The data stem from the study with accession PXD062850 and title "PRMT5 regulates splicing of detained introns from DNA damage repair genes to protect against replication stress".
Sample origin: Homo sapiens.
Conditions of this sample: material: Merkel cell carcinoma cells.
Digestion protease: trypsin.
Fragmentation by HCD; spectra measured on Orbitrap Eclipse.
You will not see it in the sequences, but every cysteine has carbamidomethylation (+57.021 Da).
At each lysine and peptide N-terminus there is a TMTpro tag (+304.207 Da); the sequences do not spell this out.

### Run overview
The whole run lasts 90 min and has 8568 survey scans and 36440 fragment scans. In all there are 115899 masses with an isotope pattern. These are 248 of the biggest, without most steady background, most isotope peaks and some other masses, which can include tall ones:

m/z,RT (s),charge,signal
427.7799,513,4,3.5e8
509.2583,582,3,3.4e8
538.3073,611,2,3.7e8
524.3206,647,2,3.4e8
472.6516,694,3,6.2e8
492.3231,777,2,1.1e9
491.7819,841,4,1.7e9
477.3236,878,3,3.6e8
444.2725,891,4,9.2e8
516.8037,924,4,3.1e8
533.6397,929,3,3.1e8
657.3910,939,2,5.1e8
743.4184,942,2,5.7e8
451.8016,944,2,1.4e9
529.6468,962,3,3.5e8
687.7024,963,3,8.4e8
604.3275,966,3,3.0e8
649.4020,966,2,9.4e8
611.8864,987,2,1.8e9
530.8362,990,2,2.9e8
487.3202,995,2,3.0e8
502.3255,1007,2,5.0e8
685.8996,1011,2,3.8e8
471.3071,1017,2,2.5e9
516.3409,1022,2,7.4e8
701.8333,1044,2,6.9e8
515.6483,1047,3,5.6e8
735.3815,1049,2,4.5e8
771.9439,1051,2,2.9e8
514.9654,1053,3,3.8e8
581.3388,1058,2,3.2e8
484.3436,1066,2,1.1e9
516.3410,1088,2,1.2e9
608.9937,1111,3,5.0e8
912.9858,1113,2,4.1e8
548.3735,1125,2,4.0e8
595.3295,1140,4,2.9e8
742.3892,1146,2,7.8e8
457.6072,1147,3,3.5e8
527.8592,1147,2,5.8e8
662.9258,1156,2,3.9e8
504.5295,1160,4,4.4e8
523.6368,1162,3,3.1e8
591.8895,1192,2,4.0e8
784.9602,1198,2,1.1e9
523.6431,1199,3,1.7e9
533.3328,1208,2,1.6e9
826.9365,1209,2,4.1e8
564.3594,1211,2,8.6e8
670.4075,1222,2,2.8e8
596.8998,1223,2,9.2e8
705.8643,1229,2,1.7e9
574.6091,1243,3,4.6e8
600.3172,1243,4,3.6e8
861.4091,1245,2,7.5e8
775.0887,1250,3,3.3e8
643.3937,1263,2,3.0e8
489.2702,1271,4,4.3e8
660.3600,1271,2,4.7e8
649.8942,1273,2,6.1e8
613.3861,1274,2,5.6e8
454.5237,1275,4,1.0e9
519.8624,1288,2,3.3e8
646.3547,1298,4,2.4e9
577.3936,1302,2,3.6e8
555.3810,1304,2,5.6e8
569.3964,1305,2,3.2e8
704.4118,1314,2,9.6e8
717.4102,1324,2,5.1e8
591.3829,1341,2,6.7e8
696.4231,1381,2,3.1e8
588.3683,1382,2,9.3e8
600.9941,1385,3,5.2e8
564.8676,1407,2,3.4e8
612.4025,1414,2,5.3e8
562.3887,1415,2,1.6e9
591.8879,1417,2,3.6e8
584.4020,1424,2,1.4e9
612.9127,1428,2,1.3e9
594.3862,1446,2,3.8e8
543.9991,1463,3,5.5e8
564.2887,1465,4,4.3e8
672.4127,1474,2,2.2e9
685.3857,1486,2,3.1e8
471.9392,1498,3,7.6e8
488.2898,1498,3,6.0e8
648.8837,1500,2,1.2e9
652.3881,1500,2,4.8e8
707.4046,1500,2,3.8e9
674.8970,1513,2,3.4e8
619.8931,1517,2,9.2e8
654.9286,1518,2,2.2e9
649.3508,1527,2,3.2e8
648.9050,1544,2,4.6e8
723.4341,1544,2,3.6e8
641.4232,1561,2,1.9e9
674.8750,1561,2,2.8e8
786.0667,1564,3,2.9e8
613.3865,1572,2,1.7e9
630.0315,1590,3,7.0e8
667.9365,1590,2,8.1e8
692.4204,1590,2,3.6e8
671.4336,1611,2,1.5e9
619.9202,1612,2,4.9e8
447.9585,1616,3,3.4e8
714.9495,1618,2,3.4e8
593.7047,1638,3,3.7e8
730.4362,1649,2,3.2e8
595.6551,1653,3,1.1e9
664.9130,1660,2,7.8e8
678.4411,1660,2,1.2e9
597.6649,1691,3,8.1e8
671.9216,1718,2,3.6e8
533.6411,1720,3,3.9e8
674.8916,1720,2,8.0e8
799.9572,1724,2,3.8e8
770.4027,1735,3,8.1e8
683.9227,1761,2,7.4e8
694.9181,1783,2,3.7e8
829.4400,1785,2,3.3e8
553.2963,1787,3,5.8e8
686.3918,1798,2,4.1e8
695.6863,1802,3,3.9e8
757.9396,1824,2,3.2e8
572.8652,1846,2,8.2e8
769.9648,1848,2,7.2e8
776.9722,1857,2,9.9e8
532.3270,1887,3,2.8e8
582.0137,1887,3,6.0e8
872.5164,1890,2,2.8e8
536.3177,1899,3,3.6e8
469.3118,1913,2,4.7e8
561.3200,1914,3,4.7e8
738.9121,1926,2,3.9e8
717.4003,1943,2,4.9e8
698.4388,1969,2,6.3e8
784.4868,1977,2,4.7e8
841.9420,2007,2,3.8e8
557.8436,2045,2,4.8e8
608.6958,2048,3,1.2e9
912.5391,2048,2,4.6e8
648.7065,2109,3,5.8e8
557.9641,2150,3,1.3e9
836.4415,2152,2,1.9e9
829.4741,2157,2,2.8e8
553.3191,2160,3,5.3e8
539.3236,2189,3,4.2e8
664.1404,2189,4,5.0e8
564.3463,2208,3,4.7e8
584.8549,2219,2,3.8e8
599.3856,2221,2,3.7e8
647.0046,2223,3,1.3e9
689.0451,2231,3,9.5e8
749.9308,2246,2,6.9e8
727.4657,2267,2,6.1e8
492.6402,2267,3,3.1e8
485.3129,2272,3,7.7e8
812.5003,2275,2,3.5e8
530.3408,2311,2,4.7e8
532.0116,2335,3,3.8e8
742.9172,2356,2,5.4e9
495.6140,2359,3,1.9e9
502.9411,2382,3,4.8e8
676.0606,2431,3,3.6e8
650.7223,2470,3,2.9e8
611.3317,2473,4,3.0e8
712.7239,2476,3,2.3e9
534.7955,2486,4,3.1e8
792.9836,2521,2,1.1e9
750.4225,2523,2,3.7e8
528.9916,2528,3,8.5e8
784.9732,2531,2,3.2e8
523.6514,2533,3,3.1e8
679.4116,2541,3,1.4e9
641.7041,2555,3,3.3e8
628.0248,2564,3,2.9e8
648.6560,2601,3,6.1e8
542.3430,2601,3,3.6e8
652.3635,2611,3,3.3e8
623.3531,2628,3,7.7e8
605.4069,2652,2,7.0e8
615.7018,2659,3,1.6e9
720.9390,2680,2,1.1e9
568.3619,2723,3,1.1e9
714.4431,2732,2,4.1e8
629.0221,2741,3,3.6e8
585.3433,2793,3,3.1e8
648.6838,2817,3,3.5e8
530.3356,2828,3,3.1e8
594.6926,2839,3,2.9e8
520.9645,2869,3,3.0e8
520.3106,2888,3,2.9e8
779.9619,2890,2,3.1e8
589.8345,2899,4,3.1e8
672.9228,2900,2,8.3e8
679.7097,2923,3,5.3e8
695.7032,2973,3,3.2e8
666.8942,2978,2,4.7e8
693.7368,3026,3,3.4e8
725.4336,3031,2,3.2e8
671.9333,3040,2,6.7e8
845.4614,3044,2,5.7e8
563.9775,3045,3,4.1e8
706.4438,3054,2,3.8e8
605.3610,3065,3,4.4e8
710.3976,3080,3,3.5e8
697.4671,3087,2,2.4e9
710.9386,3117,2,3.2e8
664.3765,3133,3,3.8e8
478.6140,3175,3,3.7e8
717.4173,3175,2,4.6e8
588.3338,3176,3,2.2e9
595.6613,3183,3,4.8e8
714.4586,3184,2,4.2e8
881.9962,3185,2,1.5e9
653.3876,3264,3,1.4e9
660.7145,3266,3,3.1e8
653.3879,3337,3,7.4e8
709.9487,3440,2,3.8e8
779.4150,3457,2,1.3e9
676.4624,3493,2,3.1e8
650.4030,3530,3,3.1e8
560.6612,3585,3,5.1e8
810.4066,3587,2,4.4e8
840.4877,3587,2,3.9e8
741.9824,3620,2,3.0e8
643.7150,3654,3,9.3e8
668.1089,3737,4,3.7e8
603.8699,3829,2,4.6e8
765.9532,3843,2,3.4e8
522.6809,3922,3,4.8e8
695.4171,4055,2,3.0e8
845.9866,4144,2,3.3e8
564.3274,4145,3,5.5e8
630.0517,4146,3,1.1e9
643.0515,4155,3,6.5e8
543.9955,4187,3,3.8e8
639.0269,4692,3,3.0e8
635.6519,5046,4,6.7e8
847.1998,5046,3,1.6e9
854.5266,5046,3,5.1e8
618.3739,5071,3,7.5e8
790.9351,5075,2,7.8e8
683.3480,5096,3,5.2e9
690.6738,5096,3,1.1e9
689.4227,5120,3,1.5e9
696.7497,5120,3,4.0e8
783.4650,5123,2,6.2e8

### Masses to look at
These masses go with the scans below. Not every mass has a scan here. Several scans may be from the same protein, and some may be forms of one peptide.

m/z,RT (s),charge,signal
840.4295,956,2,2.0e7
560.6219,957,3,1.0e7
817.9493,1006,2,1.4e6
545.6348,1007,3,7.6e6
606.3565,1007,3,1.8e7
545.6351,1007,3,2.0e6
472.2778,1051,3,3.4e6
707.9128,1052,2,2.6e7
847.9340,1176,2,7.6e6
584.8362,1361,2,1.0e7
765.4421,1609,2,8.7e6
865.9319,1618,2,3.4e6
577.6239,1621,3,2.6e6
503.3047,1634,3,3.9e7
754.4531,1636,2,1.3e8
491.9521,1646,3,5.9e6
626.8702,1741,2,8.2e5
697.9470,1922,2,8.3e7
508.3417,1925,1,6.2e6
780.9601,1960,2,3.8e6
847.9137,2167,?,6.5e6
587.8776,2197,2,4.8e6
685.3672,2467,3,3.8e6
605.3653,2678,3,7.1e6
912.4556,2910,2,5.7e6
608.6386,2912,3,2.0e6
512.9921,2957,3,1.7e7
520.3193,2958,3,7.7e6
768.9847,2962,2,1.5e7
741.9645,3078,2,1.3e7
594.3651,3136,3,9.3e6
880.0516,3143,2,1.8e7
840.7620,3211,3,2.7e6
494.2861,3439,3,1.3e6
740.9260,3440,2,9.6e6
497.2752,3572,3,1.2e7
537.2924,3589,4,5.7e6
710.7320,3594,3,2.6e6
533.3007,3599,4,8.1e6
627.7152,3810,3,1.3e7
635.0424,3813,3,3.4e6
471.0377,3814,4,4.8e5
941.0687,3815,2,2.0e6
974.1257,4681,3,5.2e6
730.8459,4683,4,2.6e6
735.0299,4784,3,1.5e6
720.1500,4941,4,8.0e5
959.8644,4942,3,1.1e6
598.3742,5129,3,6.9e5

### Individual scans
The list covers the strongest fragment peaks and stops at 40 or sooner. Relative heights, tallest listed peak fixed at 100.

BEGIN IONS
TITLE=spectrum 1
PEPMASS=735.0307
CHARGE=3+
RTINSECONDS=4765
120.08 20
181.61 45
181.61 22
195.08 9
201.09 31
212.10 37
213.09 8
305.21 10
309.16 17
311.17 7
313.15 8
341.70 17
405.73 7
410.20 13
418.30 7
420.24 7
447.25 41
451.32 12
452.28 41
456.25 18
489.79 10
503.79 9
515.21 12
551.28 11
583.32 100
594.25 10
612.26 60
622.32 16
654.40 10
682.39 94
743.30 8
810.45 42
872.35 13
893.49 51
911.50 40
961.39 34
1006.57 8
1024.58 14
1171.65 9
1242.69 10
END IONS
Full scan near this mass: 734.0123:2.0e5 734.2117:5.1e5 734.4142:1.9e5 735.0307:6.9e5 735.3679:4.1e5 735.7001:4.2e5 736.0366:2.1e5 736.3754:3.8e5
Best match: FMVQTIFAPPNTSDMEA (prob. 99%)
Source protein: Vesicle-associated membrane protein-associated protein A (VAPA, Q9P0L0)
Fragment matches: imm(F) (120.08), y2-H2O (201.09), PN internal (212.10), whole tag (305.21), PPN internal (309.16), PNT internal (313.15), PPNT internal (410.20), b1 (452.28), PNTSD internal (515.21), b2 (583.32), PPNTSD internal (612.26), a3 (654.40), b3 (682.39), b4 (810.45), b5-H2O (893.49), b5 (911.50), y9 (961.39), b6-H2O (1006.57), b6 (1024.58), b7 (1171.65), b8 (1242.69)

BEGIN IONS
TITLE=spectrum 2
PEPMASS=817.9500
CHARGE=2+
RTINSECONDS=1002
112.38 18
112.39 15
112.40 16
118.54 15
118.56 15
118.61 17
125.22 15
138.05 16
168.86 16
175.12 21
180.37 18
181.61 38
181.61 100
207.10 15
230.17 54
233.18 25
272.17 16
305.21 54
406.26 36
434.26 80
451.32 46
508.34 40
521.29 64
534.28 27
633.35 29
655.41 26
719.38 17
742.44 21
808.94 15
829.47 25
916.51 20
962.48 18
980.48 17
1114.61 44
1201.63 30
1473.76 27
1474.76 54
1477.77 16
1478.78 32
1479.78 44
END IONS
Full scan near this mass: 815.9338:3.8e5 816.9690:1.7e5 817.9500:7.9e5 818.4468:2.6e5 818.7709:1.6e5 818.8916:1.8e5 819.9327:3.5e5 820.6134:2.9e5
Best match: ESPTSSSFGK (prob. 99%)
Source protein: Zinc finger protein 318 (ZNF318, Q5VUA4)
Fragment matches: whole tag (305.21), a1 (406.26), b1 (434.26), y1 (451.32), y2 (508.34), b2 (521.29), y3 (655.41), b4 (719.38), y4 (742.44), p-H2O^2 (808.94), y5 (829.47), y6 (916.51), b7-H2O (962.48), b7 (980.48), y8 (1114.61), y9 (1201.63)

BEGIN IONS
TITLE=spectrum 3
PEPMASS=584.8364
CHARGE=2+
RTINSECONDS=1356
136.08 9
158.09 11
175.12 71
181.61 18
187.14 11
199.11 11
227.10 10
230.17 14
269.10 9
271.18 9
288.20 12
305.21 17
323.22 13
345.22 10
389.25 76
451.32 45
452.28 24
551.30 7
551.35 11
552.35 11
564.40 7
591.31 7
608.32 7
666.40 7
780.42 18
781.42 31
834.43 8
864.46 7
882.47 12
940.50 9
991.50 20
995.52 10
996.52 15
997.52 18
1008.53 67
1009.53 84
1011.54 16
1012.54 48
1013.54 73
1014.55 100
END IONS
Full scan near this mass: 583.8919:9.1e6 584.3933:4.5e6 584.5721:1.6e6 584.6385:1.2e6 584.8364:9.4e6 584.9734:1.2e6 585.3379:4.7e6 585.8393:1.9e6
Best match: FVNDTLR (prob. 99%)
Source protein: Spliceosome-associated protein CWC15 homolog (CWC15, Q9P013)
Fragment matches: y1-NH3 (158.09), y1 (175.12), y2-NH3 (271.18), y2 (288.20), whole tag (305.21), y3 (389.25), b1 (452.28), b2 (551.35), b4 (780.42)

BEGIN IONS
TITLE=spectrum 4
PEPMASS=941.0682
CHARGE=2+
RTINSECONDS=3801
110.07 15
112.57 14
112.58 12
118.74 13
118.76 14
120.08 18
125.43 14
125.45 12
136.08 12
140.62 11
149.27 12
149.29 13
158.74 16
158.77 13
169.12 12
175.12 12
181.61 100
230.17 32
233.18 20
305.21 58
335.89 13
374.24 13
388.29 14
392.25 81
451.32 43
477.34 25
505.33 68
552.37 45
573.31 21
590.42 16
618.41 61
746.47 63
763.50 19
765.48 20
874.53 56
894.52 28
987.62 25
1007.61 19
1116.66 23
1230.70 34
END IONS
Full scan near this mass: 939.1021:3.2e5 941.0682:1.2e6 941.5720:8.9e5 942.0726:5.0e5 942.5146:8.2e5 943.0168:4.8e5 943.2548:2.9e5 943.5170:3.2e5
Best match: SLLQQLENVTK (prob. 99%)
Source protein: E3 ubiquitin-protein ligase TRIM33 (TRIM33, Q9UPN9)
Fragment matches: whole tag (305.21), b1 (392.25), y1 (451.32), a2 (477.34), b2 (505.33), y2 (552.37), a3 (590.42), b3 (618.41), b4 (746.47), y4 (765.48), b5 (874.53), y5 (894.52), b6 (987.62), y6 (1007.61), b7 (1116.66), b8 (1230.70)

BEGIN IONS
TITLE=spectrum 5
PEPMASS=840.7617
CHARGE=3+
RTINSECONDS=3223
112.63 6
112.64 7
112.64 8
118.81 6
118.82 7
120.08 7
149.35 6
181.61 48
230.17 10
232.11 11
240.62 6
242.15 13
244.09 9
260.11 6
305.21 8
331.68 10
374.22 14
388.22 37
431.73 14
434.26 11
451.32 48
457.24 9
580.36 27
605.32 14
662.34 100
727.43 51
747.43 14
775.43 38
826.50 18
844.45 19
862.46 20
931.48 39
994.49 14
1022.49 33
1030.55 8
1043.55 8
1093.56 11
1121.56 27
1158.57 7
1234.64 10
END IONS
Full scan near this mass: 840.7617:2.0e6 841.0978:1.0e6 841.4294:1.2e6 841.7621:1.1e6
Best match: EGGGGISCVLQDGCVFEK (prob. 99%)
Source protein: Oxygen-dependent coproporphyrinogen-III oxidase, mitochondrial (CPOX, P36551)
Fragment matches: imm(F) (120.08), CV-CO internal (232.11), LQ internal (242.15), QD internal (244.09), CV internal (260.11), whole tag (305.21), b1 (434.26), y1 (451.32), y2 (580.36), b4 (605.32), b5 (662.34), y3 (727.43), a6 (747.43), b6 (775.43), y4 (826.50), b7-H2O (844.45), b7 (862.46), a8 (994.49), b8 (1022.49), y6 (1043.55), a9 (1093.56), b9 (1121.56), y7 (1158.57), b10 (1234.64)

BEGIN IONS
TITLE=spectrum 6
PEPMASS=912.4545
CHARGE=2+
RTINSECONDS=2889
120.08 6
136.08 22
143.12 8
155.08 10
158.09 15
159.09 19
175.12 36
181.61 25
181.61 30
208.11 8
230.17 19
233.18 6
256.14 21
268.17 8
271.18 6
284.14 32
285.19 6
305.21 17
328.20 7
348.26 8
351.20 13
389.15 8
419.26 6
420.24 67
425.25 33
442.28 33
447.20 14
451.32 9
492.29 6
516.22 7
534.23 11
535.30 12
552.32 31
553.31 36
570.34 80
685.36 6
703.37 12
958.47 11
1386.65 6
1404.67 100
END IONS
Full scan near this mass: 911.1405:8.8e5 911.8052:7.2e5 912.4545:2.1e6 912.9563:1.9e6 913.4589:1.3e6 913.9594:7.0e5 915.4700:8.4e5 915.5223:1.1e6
Best match: DPWYSWDQPGLR (prob. 99%)
Source protein: NADH dehydrogenase [ubiquinone] 1 beta subcomplex subunit 8, mitochondrial (NDUFB8, O95169)
Fragment matches: imm(Y) (136.08), PG internal (155.08), y1-NH3 (158.09), imm(W) (159.09), y1 (175.12), PW-CO internal (256.14), PGL internal (268.17), y2-NH3 (271.18), PW internal (284.14), whole tag (305.21), y3-NH3 (328.20), SWD internal (389.15), b1 (420.24), y4-NH3 (425.25), y4 (442.28), PWY internal (447.20), PWYS internal (534.23), y5-NH3 (553.31), y5 (570.34), y6 (685.36), b3 (703.37), y8 (958.47), y11-H2O (1386.65), y11 (1404.67)

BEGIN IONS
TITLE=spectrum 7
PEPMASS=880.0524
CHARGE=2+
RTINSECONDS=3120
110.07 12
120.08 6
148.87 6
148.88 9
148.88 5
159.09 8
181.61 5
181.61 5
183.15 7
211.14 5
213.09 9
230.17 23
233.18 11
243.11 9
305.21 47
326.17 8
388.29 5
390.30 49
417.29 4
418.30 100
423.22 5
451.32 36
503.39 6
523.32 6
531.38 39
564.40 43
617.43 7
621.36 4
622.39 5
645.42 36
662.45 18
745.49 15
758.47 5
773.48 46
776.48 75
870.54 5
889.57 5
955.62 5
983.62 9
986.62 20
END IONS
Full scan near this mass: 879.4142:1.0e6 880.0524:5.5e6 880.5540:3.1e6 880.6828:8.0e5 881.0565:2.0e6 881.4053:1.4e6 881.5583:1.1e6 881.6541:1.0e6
Best match: LINQPLPDLK (prob. 99%)
Source protein: Microtubule-associated protein 2 (MAP2, P11137)
Fragment matches: PL-CO internal (183.15), PL internal (211.14), PD internal (213.09), NQ internal (243.11), whole tag (305.21), LPD internal (326.17), a1 (390.30), b1 (418.30), PLPD internal (423.22), y1 (451.32), a2 (503.39), b2 (531.38), y2 (564.40), a3 (617.43), b3 (645.42), a4 (745.49), y4-H2O (758.47), b4 (773.48), y4 (776.48), b5 (870.54), y5 (889.57), a6 (955.62), b6 (983.62), y6 (986.62)

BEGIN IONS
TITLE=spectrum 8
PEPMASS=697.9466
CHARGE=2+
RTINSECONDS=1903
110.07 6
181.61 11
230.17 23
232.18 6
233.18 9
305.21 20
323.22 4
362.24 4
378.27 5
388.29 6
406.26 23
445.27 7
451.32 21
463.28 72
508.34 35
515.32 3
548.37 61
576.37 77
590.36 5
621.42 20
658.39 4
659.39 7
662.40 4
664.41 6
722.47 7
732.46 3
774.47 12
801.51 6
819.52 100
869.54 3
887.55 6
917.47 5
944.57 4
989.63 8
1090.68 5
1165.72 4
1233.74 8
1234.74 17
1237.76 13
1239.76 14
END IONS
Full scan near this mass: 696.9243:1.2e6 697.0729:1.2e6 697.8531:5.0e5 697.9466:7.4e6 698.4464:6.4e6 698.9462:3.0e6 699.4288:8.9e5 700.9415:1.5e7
Best match: TGIPTLGK (prob. 99%)
Source protein: Bifunctional methylenetetrahydrofolate dehydrogenase/cyclohydrolase, mitochondrial (MTHFD2, P13995)
Fragment matches: whole tag (305.21), a1 (378.27), b1 (406.26), b2-H2O (445.27), y1 (451.32), b2 (463.28), y2 (508.34), a3 (548.37), b3 (576.37), y3 (621.42), y4 (722.47), b5 (774.47), y5-H2O (801.51), y5 (819.52), b6-H2O (869.54), b6 (887.55), b7 (944.57), y7 (989.63)

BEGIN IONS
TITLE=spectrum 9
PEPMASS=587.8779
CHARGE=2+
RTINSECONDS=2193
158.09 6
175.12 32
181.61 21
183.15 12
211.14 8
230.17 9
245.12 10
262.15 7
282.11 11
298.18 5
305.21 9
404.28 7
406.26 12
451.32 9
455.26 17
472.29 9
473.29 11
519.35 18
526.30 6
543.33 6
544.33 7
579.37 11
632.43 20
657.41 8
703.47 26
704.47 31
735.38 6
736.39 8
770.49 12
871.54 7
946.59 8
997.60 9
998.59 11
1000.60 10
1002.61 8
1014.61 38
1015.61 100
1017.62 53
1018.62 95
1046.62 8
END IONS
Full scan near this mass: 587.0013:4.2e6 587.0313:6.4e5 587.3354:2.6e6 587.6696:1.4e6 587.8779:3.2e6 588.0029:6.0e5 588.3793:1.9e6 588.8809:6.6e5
Best match: TLLAPLSR (prob. 99%)
Source protein: Iron-sulfur cluster co-chaperone protein HscB (HSCB, Q8IWL3)
Fragment matches: y1-NH3 (158.09), y1 (175.12), y2-NH3 (245.12), y2 (262.15), PLS internal (298.18), whole tag (305.21), b1 (406.26), y4-NH3 (455.26), y4 (472.29), b2 (519.35), y5-NH3 (526.30), y5 (543.33), b3 (632.43), b4 (703.47)

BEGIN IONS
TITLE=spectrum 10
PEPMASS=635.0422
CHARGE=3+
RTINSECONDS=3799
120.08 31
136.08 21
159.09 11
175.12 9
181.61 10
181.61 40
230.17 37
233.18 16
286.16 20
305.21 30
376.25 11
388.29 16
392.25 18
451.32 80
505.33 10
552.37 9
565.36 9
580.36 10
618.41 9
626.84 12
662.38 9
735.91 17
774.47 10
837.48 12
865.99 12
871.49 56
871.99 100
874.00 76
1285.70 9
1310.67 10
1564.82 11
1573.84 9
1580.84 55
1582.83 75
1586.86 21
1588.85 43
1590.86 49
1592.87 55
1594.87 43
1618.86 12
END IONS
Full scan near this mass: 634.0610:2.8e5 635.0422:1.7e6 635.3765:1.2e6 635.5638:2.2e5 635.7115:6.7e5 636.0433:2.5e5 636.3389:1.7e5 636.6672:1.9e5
Best match: SLLQQLENVTK plus a sodium ion in place of a proton (+21.982 Da), site not determined (prob. 40%)
Source protein: E3 ubiquitin-protein ligase TRIM33 (TRIM33, Q9UPN9), if the peptide is right
Fragment matches: whole tag (305.21), b1 (392.25), y1 (451.32), b2 (505.33), y2 (552.37), b3 (618.41), y8 (1285.70)

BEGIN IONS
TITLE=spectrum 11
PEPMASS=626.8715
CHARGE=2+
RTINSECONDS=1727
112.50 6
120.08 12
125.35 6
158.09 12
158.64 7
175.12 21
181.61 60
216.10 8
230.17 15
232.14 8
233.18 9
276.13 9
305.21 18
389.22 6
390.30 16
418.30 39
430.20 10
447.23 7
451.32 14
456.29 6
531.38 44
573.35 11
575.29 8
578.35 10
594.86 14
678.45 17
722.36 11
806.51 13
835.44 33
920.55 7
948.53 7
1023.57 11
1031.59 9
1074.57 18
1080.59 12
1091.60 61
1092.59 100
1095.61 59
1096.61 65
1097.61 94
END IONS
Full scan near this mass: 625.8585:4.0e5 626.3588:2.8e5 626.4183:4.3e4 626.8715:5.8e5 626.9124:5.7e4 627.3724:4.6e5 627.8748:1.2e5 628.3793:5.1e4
Best match: ILFQNTGR (prob. 99%)
Source protein: Centrosomal protein of 170 kDa protein B (CEP170B, Q9Y4F5)
Fragment matches: imm(F) (120.08), y1-NH3 (158.09), y1 (175.12), y2 (232.14), whole tag (305.21), LFQ internal (389.22), a1 (390.30), b1 (418.30), y4-NH3 (430.20), y4 (447.23), b2 (531.38), y5 (575.29), b3 (678.45), y6 (722.36), b4 (806.51), y7 (835.44), b5 (920.55)

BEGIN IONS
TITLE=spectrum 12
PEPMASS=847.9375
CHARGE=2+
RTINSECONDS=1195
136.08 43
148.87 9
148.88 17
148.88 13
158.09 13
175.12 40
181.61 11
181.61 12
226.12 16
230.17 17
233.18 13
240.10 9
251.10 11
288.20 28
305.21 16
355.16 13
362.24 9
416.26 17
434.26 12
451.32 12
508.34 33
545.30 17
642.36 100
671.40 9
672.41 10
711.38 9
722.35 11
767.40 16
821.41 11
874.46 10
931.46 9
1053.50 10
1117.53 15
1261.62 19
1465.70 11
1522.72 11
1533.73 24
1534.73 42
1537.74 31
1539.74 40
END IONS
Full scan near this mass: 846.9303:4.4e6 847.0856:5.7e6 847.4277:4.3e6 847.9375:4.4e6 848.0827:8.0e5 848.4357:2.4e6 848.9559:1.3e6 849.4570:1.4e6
Best match: EQCVLSEEQIR (prob. 99%)
Source protein: Oxysterols receptor LXR-beta (NR1H2, P55055)
Fragment matches: y1-NH3 (158.09), y1 (175.12), y2 (288.20), whole tag (305.21), y3 (416.26), b1 (434.26), y4 (545.30), b3 (722.35), b4 (821.41), y7 (874.46), y10 (1261.62)

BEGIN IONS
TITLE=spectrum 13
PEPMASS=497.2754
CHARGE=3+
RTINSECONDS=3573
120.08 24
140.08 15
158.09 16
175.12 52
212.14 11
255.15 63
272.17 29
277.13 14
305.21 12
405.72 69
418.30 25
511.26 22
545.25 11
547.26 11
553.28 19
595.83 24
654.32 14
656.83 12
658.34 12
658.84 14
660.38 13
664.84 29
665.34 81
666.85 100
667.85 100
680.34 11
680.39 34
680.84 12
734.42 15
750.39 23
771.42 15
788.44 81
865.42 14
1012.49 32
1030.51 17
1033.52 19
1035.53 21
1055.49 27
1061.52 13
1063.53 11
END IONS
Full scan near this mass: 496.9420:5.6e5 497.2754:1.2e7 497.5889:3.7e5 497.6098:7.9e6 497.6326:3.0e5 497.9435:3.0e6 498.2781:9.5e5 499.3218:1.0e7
Best match: LFDQAFGLPR plus a sodium ion in place of a proton (+21.982 Da), site not determined (prob. 90%)
Source protein: Heat shock protein beta-1 (HSPB1, P04792)
Fragment matches: imm(F) (120.08), y1-NH3 (158.09), y1 (175.12), y2-NH3 (255.15), y2 (272.17), whole tag (305.21), b1 (418.30), y6 (660.38), y7-NH3 (771.42), y7 (788.44), y9-NH3 (1055.49)

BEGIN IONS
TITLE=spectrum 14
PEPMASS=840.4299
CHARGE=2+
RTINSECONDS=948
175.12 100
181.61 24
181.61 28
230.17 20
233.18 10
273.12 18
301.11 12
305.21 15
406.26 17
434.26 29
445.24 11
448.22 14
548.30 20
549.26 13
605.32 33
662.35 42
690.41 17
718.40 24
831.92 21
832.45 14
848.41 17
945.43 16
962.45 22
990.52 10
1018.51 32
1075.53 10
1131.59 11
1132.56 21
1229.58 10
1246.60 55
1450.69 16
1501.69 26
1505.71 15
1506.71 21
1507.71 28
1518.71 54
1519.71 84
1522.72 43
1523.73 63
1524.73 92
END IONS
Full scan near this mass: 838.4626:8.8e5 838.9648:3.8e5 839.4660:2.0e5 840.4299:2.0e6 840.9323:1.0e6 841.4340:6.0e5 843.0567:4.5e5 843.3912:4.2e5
Best match: ENGINGELTSADR (prob. 99%)
Source protein: Microtubule-associated protein 2 (MAP2, P11137)
Fragment matches: y1 (175.12), y2-NH3 (273.12), NGE internal (301.11), whole tag (305.21), a1 (406.26), b1 (434.26), y4 (448.22), b2 (548.30), y5 (549.26), b3 (605.32), y6 (662.35), a4 (690.41), b4 (718.40), p-NH3^2 (831.92), b5 (832.45), y8 (848.41), y9-NH3 (945.43), y9 (962.45), a7 (990.52), b7 (1018.51), y10 (1075.53), b8 (1131.59), y11 (1132.56), y12-NH3 (1229.58), y12 (1246.60)

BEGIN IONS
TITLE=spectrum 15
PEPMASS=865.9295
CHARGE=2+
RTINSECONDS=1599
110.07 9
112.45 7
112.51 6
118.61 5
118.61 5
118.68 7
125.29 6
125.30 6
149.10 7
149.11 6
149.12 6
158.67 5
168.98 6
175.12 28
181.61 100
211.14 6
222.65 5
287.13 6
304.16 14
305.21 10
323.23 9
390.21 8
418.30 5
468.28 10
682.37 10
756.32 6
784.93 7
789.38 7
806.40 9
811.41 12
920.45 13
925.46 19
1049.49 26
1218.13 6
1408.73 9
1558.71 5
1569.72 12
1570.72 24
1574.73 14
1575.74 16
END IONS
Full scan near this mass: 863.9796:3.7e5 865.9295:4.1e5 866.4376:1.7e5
Best match: YVDENPLYEER (prob. 99%)
Source protein: Zinc finger protein 318 (ZNF318, Q5VUA4)
Fragment matches: y1 (175.12), y2-NH3 (287.13), y2 (304.16), whole tag (305.21), b1 (468.28), b3 (682.37), y6-NH3 (789.38), y6 (806.40), b4 (811.41), y7 (920.45), b5 (925.46), y8 (1049.49)

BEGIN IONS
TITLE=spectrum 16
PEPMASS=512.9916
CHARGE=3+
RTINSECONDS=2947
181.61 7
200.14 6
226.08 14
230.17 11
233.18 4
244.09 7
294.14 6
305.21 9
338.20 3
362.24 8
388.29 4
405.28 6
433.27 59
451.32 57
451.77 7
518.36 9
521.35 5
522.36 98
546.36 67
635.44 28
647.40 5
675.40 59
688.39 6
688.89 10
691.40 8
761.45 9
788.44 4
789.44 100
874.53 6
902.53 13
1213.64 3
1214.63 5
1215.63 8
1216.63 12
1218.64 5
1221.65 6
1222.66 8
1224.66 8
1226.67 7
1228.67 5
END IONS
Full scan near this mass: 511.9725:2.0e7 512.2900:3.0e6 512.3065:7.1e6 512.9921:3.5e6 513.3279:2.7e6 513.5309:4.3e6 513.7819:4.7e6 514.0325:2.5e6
Best match: GAIENLLAK (prob. 99%)
Source protein: E3 ubiquitin-protein ligase TRIM33 (TRIM33, Q9UPN9)
Fragment matches: EN-H2O internal (226.08), EN internal (244.09), whole tag (305.21), b1 (362.24), a2 (405.28), b2 (433.27), y1 (451.32), a3 (518.36), y2 (522.36), b3 (546.36), y3 (635.44), a4 (647.40), b4 (675.40), a5 (761.45), b5 (789.44), a6 (874.53), b6 (902.53)

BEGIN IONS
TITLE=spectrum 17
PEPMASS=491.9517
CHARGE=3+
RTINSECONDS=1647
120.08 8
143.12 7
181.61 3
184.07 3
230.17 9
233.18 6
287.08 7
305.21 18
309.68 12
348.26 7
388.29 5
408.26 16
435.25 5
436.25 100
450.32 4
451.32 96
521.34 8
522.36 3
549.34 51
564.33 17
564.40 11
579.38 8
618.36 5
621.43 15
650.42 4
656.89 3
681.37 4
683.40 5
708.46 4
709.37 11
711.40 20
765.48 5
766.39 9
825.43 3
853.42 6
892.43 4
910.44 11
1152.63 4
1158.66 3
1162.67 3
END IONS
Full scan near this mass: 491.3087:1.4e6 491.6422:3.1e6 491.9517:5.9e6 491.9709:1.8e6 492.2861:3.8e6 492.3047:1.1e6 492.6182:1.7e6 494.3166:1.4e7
Best match: MICGSGLK (prob. 99%)
Source protein: Acetyl-CoA acetyltransferase, cytosolic (ACAT2, Q9BWD1)
Fragment matches: whole tag (305.21), a1 (408.26), b1 (436.25), y1 (451.32), a2 (521.34), b2 (549.34), y2 (564.40), y3 (621.43), a3 (681.37), y4 (708.46), b3 (709.37), y5 (765.48), b4 (766.39), a5 (825.43), b5 (853.42), b6-H2O (892.43), b6 (910.44)

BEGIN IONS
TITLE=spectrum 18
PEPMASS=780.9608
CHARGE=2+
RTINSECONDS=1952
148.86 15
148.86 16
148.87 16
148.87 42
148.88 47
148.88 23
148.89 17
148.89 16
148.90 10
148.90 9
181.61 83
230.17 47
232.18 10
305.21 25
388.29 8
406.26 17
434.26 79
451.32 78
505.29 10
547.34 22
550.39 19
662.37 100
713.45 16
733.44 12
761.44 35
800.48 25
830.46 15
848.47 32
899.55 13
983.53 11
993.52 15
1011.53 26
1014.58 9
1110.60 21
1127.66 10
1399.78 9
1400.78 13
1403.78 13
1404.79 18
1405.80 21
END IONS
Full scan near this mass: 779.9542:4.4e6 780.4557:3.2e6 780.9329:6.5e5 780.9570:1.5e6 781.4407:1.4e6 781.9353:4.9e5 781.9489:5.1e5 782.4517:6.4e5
Best match: EIDVSYVK (prob. 99%)
Source protein: Ephrin type-B receptor 4 (EPHB4, P54760)
Fragment matches: whole tag (305.21), a1 (406.26), b1 (434.26), y1 (451.32), b2 (547.34), y2 (550.39), b3 (662.37), y3 (713.45), a4 (733.44), b4 (761.44), y4 (800.48), b5-H2O (830.46), b5 (848.47), y5 (899.55), a6 (983.53), b6-H2O (993.52), b6 (1011.53), y6 (1014.58), b7 (1110.60), y7 (1127.66)

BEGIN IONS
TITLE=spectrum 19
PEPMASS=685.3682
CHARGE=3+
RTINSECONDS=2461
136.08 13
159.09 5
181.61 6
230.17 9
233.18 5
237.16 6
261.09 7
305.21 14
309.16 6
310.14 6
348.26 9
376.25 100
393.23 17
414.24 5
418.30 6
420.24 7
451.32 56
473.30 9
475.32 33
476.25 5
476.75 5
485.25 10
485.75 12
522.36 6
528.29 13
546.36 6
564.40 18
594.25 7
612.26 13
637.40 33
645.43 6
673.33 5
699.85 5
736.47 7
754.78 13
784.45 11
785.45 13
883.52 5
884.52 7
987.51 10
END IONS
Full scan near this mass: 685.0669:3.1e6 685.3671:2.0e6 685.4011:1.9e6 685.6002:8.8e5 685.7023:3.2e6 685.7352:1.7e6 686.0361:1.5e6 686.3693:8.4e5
Best match: APPNTSDMEAVWK (prob. 99%)
Source protein: Vesicle-associated membrane protein-associated protein A (VAPA, Q9P0L0)
Fragment matches: imm(W) (159.09), ME internal (261.09), whole tag (305.21), PPN internal (309.16), a1 (348.26), b1 (376.25), y1 (451.32), b2 (473.30), PPNTSD internal (612.26), y2 (637.40), y3 (736.47), b5 (785.45), b7 (987.51)

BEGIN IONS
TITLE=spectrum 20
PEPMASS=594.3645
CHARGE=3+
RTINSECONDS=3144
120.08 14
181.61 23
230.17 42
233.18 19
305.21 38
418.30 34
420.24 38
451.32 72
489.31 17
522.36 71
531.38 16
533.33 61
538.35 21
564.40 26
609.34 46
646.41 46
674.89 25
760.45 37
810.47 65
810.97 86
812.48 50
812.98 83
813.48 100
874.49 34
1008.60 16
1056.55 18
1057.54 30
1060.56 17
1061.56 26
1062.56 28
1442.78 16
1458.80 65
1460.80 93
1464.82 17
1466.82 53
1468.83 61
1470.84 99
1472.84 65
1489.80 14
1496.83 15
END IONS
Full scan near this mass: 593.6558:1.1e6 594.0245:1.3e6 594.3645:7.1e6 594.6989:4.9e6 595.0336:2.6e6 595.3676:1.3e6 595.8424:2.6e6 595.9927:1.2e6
Best match: ILNDLNMVIK (prob. 45%); LINQPLPDLK with a sodium ion in place of a proton (+21.982 Da); the site is not settled (prob. 20%)
More than one sequence is compatible with the scan.
Fragment matches (best match): whole tag (305.21), b1 (418.30), y1 (451.32), b2 (531.38), y2 (564.40), b4 (760.45)

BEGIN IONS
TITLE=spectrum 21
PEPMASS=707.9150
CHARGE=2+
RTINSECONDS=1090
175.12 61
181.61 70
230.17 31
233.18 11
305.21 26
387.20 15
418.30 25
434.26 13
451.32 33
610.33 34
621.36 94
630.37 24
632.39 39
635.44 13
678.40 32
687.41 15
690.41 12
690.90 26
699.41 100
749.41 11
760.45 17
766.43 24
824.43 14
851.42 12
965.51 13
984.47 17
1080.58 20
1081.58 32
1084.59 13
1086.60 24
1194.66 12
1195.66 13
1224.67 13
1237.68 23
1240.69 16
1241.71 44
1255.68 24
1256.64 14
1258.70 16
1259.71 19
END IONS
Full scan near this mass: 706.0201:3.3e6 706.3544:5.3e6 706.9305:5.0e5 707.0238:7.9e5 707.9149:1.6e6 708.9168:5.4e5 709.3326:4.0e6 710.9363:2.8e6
Best match: ESCVAIK (prob. 90%)
Source protein: Ephrin type-B receptor 4 (EPHB4, P54760)
Fragment matches: whole tag (305.21), b1 (434.26), y1 (451.32), y3 (635.44), p-NH3^2 (699.41), b5 (851.42)

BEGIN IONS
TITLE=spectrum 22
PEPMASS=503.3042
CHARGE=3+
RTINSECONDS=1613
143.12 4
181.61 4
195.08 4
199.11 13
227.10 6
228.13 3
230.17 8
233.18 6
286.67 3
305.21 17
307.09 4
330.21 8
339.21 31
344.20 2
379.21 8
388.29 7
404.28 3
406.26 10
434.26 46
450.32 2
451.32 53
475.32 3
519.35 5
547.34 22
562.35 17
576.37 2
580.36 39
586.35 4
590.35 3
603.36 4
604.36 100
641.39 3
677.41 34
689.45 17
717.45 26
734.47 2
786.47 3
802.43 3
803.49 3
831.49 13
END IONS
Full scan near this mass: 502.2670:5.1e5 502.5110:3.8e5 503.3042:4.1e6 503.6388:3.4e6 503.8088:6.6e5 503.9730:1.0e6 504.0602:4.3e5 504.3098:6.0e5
Best match: ELGLNPEK (prob. 99%)
Source protein: Acetyl-CoA acetyltransferase, cytosolic (ACAT2, Q9BWD1)
Fragment matches: PE-CO internal (199.11), PE internal (227.10), LN internal (228.13), whole tag (305.21), y3-H2O^2 (330.21), y3^2 (339.21), a1 (406.26), b1 (434.26), y1 (451.32), a2 (519.35), b2 (547.34), y2-H2O (562.35), a3 (576.37), y2 (580.36), b3-H2O (586.35), b3 (604.36), y3 (677.41), a4 (689.45), b4 (717.45), a5 (803.49), b5 (831.49)

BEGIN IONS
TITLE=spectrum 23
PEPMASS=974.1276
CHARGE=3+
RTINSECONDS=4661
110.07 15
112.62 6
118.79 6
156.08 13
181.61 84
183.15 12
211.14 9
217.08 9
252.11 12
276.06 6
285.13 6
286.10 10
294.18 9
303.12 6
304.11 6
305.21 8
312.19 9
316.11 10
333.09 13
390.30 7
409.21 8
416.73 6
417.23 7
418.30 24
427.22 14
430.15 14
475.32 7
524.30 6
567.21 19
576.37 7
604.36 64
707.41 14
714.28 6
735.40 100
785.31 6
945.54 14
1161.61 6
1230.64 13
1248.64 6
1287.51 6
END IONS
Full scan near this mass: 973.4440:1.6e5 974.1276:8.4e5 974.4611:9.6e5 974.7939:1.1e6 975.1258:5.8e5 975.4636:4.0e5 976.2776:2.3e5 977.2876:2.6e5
Best match: IGEMPLTDSILCDGLTDAFHNCH (prob. 99%)
Source protein: Acetyl-CoA acetyltransferase, cytosolic (ACAT2, Q9BWD1)
Fragment matches: imm(H) (110.07), y1 (156.08), PL-CO internal (183.15), PL internal (211.14), TD internal (217.08), HN internal (252.11), CD internal (276.06), FH internal (285.13), TDS-H2O internal (286.10), PLT-H2O internal (294.18), TDS internal (304.11), whole tag (305.21), PLT internal (312.19), y2 (316.11), CDG internal (333.09), a1 (390.30), b1 (418.30), PLTD internal (427.22), y3 (430.15), b2 (475.32), y4 (567.21), a3 (576.37), b3 (604.36), a4 (707.41), y5 (714.28), b4 (735.40), y6 (785.31), b6 (945.54), b8 (1161.61), b9-H2O (1230.64), b9 (1248.64)

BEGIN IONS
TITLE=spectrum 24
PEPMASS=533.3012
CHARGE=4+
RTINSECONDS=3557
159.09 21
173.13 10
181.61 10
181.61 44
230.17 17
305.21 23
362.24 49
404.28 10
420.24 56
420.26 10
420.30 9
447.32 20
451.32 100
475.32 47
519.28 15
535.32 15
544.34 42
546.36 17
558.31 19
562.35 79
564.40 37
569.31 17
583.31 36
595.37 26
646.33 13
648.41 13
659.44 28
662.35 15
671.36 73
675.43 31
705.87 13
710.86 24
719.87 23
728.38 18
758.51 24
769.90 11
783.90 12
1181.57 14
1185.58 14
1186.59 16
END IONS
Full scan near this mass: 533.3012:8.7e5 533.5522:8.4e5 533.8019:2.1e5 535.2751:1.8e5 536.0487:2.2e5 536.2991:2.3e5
Best match: GISLNPEQWSQLK and a sodium ion in place of a proton (+21.982 Da), position not fixed by the fragments (prob. 90%)
Source protein: Activated RNA polymerase II transcriptional coactivator p15 (SUB1, P53999)
Fragment matches: imm(W) (159.09), whole tag (305.21), b1 (362.24), a2 (447.32), y1 (451.32), b2 (475.32), b3-H2O (544.34), b3 (562.35), y2 (564.40), y8-H2O^2 (662.35), y8^2 (671.36), b4 (675.43), y9-NH3^2 (719.87), y9^2 (728.38)

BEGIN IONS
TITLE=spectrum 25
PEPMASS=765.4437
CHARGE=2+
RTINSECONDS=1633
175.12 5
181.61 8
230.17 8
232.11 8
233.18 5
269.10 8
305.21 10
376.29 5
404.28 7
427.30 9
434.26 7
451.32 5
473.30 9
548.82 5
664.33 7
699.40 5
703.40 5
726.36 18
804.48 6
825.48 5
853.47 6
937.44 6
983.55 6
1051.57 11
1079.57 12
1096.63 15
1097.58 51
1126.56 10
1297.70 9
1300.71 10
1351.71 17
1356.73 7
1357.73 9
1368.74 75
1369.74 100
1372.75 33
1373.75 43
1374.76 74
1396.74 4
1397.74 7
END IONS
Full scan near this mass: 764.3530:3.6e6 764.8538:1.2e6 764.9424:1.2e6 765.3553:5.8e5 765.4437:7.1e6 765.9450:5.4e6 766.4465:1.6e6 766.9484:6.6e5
Best match: ELGLNPEK with a sodium ion in place of a proton (+21.982 Da); the site is not settled (prob. 40%)
Source protein: Acetyl-CoA acetyltransferase, cytosolic (ACAT2, Q9BWD1), if the peptide is right
Fragment matches: whole tag (305.21), b1 (434.26), y1 (451.32), y7^2 (548.82), y3 (699.40), y6 (983.55), a7 (1051.57), b7 (1079.57), y7 (1096.63)

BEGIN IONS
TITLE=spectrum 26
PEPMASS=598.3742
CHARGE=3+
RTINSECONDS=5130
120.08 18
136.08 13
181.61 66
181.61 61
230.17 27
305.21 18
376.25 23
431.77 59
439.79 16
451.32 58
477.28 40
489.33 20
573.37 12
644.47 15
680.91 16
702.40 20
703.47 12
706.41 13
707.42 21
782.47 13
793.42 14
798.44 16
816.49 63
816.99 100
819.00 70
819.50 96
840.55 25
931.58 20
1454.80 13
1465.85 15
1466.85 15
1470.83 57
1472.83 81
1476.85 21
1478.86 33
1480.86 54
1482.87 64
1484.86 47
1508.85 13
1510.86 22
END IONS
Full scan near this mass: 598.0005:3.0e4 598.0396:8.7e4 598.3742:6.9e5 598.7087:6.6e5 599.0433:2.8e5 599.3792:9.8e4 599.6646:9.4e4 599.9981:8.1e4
Best match: ALTLLDYLIK and a sodium ion in place of a proton (+21.982 Da), position not fixed by the fragments (prob. 20%); ALTLLDYLLK and a sodium ion in place of a proton (+21.982 Da), position not fixed by the fragments (prob. 20%)
I/L variants: identical fragment masses.
Source protein: Epsin-2 (EPN2, O95208) (or a close relative), if the peptide is right
Fragment matches (best match): imm(Y) (136.08), whole tag (305.21), b1 (376.25), y1 (451.32), b2 (489.33), b4 (703.47), y4 (840.55)

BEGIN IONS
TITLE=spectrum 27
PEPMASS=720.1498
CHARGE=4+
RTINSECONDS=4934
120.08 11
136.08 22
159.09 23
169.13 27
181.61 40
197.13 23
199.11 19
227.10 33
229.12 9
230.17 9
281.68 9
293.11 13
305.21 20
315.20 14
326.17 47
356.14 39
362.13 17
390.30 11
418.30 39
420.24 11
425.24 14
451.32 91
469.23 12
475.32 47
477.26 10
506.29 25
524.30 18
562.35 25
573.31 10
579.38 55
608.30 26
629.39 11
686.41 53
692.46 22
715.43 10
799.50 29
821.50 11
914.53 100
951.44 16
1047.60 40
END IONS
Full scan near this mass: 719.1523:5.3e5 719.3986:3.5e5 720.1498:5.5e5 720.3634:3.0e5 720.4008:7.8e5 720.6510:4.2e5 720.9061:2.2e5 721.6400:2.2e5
Best match: LGPGGLDPVEVYESLPEELQK (prob. 99%)
Source protein: Hsp90 co-chaperone Cdc37 (CDC37, Q16543)
Fragment matches: imm(Y) (136.08), PV-CO internal (169.13), PV internal (197.13), PE-CO internal (199.11), PE internal (227.10), LD internal (229.12), y2-NH3^2 (281.68), YE internal (293.11), whole tag (305.21), LDP internal (326.17), PEE internal (356.14), a1 (390.30), b1 (418.30), LDPV internal (425.24), y1 (451.32), LPEE internal (469.23), b2 (475.32), y6^2 (524.30), y2-NH3 (562.35), y2 (579.38), b4 (629.39), b5 (686.41), y3 (692.46), b6 (799.50), y4 (821.50), b7 (914.53), y6 (1047.60)

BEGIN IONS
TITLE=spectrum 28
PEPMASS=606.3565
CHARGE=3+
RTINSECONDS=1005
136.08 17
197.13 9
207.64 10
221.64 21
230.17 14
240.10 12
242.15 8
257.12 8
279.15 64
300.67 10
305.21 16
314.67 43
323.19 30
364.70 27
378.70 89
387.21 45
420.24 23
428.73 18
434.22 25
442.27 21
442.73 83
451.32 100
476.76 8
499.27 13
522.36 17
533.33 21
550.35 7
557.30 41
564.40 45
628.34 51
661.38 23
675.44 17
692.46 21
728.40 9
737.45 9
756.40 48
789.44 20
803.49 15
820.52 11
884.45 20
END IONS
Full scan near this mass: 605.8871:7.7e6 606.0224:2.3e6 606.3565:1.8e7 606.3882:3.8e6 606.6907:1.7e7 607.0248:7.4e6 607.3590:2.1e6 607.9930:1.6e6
Best match: HDAQQLQQLK (prob. 99%)
Source protein: Retinitis pigmentosa 9 protein (RP9, Q8TA86)
Fragment matches: b1^2 (221.64), QL internal (242.15), QQ internal (257.12), b2^2 (279.15), whole tag (305.21), b3^2 (314.67), b4^2 (378.70), b5-NH3^2 (434.22), b1 (442.27), b5^2 (442.73), y1 (451.32), b6^2 (499.27), b2 (557.30), y2 (564.40), b3 (628.34), y3-NH3 (675.44), y3 (692.46), a4 (728.40), b4 (756.40), y4-NH3 (803.49), y4 (820.52), b5 (884.45)

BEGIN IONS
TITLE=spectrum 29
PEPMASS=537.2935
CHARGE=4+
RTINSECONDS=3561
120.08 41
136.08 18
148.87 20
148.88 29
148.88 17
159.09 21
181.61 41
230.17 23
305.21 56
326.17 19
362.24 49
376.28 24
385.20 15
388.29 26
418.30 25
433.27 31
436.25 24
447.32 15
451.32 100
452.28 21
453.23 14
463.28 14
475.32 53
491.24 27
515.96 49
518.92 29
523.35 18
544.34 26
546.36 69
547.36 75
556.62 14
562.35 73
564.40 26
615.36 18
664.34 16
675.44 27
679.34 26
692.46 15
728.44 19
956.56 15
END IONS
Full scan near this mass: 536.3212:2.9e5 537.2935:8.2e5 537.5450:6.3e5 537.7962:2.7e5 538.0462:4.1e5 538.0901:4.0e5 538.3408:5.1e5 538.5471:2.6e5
Relative to scan 24, the neutral mass is about 15.97 Da heavier. The peaks in common include that scan's b1, b2, b3, b4, y1 and y2. Moved by the same mass, divided by the ion's charge: scan 24's y8^2 to 679.34.
Best match: GISLNPEQWSQLK with a calcium ion in place of two protons (+37.947 Da); the site is not settled (prob. 90%)
Source protein: Activated RNA polymerase II transcriptional coactivator p15 (SUB1, P53999)
Fragment matches: imm(W) (159.09), whole tag (305.21), b1 (362.24), a2 (447.32), y1 (451.32), b2 (475.32), b3-H2O (544.34), b3 (562.35), y2 (564.40), b4 (675.44), y8^2 (679.34), y3 (692.46)

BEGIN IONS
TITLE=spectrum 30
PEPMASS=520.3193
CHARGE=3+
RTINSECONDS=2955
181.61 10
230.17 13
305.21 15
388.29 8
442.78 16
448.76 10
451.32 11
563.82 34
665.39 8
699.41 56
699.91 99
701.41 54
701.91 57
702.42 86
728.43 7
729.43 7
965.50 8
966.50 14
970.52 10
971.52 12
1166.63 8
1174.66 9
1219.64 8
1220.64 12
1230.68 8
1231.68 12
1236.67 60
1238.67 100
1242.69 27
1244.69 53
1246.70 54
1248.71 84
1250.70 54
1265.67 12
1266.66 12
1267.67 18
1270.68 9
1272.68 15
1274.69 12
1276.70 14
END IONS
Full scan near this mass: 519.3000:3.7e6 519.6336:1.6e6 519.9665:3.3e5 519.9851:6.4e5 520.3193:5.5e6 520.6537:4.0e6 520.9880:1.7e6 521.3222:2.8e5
Best match: none found

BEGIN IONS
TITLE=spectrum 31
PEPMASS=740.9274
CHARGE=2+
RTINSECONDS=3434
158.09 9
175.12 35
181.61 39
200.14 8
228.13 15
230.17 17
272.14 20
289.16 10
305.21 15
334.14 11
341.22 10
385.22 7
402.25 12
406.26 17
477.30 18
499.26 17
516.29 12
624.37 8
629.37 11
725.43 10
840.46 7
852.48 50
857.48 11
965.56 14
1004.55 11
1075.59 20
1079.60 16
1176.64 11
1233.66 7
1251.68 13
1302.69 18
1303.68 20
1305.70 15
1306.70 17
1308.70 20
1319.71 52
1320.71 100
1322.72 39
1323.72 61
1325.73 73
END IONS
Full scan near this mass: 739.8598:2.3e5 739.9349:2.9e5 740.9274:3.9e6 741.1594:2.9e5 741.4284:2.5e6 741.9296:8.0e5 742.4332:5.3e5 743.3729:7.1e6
Best match: TAFDLLNLNR (prob. 99%)
Source protein: Integrator complex subunit 6 (INTS6, Q9UL03)
Fragment matches: y1-NH3 (158.09), y1 (175.12), y2-NH3 (272.14), y2 (289.16), whole tag (305.21), AFD internal (334.14), LLN internal (341.22), y3-NH3 (385.22), y3 (402.25), b1 (406.26), b2 (477.30), y4-NH3 (499.26), y4 (516.29), b3 (624.37), y5 (629.37), y6-NH3 (725.43), y7-NH3 (840.46), b5 (852.48), y7 (857.48), b6 (965.56), y8 (1004.55), y9 (1075.59), b7 (1079.60)

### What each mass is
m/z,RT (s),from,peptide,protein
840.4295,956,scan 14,ENGINGELTSADR,MAP2
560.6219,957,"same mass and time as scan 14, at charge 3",ENGINGELTSADR,MAP2
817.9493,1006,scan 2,ESPTSSSFGK,ZNF318
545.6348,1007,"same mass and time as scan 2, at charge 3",ESPTSSSFGK,ZNF318
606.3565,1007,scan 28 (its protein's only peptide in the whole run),HDAQQLQQLK,RP9 (rests on one peptide)
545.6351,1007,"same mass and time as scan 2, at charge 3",ESPTSSSFGK,ZNF318
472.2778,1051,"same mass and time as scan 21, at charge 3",ESCVAIK,EPHB4
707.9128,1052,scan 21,ESCVAIK,EPHB4
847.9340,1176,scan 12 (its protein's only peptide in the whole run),EQCVLSEEQIR,NR1H2 (rests on one peptide)
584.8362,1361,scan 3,FVNDTLR,CWC15
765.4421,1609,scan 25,ELGLNPEK with a sodium ion in place of a proton (+21.982 Da); the site is not settled (only a guess),"ACAT2, if the peptide is right"
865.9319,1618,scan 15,YVDENPLYEER,ZNF318
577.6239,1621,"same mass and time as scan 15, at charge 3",YVDENPLYEER,ZNF318
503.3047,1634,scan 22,ELGLNPEK,ACAT2
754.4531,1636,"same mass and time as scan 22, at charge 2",ELGLNPEK,ACAT2
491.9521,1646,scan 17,MICGSGLK,ACAT2
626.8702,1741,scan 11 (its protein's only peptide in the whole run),ILFQNTGR,CEP170B (rests on one peptide)
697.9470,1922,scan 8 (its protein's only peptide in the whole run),TGIPTLGK,MTHFD2 (rests on one peptide)
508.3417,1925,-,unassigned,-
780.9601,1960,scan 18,EIDVSYVK,EPHB4
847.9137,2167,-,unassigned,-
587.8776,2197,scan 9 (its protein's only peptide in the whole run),TLLAPLSR,HSCB (rests on one peptide)
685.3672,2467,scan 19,APPNTSDMEAVWK,VAPA
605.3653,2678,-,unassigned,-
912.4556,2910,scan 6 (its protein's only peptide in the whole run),DPWYSWDQPGLR,NDUFB8 (rests on one peptide)
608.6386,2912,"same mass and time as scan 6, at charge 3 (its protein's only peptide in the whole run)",DPWYSWDQPGLR,NDUFB8 (rests on one peptide)
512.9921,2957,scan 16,GAIENLLAK,TRIM33
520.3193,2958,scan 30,unassigned,-
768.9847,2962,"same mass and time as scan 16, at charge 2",GAIENLLAK,TRIM33
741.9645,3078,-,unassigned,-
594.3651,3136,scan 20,ILNDLNMVIK (only a guess),-
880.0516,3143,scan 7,LINQPLPDLK,MAP2
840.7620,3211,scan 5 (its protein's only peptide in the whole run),EGGGGISCVLQDGCVFEK,CPOX (rests on one peptide)
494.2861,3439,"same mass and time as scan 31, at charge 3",TAFDLLNLNR,INTS6
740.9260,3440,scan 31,TAFDLLNLNR,INTS6
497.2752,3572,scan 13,"LFDQAFGLPR plus a sodium ion in place of a proton (+21.982 Da), site not determined",HSPB1
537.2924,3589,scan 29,"GISLNPEQWSQLK plus a calcium ion in place of two protons (+37.947 Da), site not determined",SUB1
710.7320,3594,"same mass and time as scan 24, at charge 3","GISLNPEQWSQLK plus a sodium ion in place of a proton (+21.982 Da), site not determined",SUB1
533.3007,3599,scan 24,"GISLNPEQWSQLK, carrying a sodium ion in place of a proton (+21.982 Da) at an undetermined site",SUB1
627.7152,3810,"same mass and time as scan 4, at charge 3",SLLQQLENVTK,TRIM33
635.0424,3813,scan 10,SLLQQLENVTK with a sodium ion in place of a proton (+21.982 Da); the site is not settled (only a guess),"TRIM33, if the peptide is right"
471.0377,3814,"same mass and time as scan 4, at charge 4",SLLQQLENVTK,TRIM33
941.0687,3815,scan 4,SLLQQLENVTK,TRIM33
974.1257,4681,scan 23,IGEMPLTDSILCDGLTDAFHNCH,ACAT2
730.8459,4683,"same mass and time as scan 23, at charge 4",IGEMPLTDSILCDGLTDAFHNCH,ACAT2
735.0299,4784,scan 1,FMVQTIFAPPNTSDMEA,VAPA
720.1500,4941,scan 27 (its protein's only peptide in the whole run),LGPGGLDPVEVYESLPEELQK,CDC37 (rests on one peptide)
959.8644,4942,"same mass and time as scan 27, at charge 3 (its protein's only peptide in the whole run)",LGPGGLDPVEVYESLPEELQK,CDC37 (rests on one peptide)
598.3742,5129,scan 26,"ALTLLDYLIK and a sodium ion in place of a proton (+21.982 Da), position not fixed by the fragments (only a guess)","EPN2 (or a close relative), if the peptide is right"

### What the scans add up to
- Scans 1 and 19: 2 peptides of Vesicle-associated membrane protein-associated protein A (VAPA, Q9P0L0). These scans cover residues 95-114 of its 249 residues.
- Scans 2 and 15: 2 peptides of Zinc finger protein 318 (ZNF318, Q5VUA4). These scans cover residues 1167-1177 and 1266-1275 of its 2279 residues.
- Scans 4 and 16: 2 peptides of E3 ubiquitin-protein ligase TRIM33 (TRIM33, Q9UPN9). These scans cover residues 321-329 and 379-389 of its 1127 residues. Scan 10 may belong here too.
- Scans 7 and 14: 2 peptides of Microtubule-associated protein 2 (MAP2, P11137). These scans cover residues 72-84 and 1662-1671 of its 1827 residues.
- Scans 17, 22 and 23: 3 peptides of Acetyl-CoA acetyltransferase, cytosolic (ACAT2, Q9BWD1). These scans cover residues 90-97, 137-159 and 334-341 of its 397 residues. Scan 25 may belong here too.
- Scans 18 and 21: 2 peptides of Ephrin type-B receptor 4 (EPHB4, P54760). These scans cover residues 609-616 and 641-647 of its 987 residues.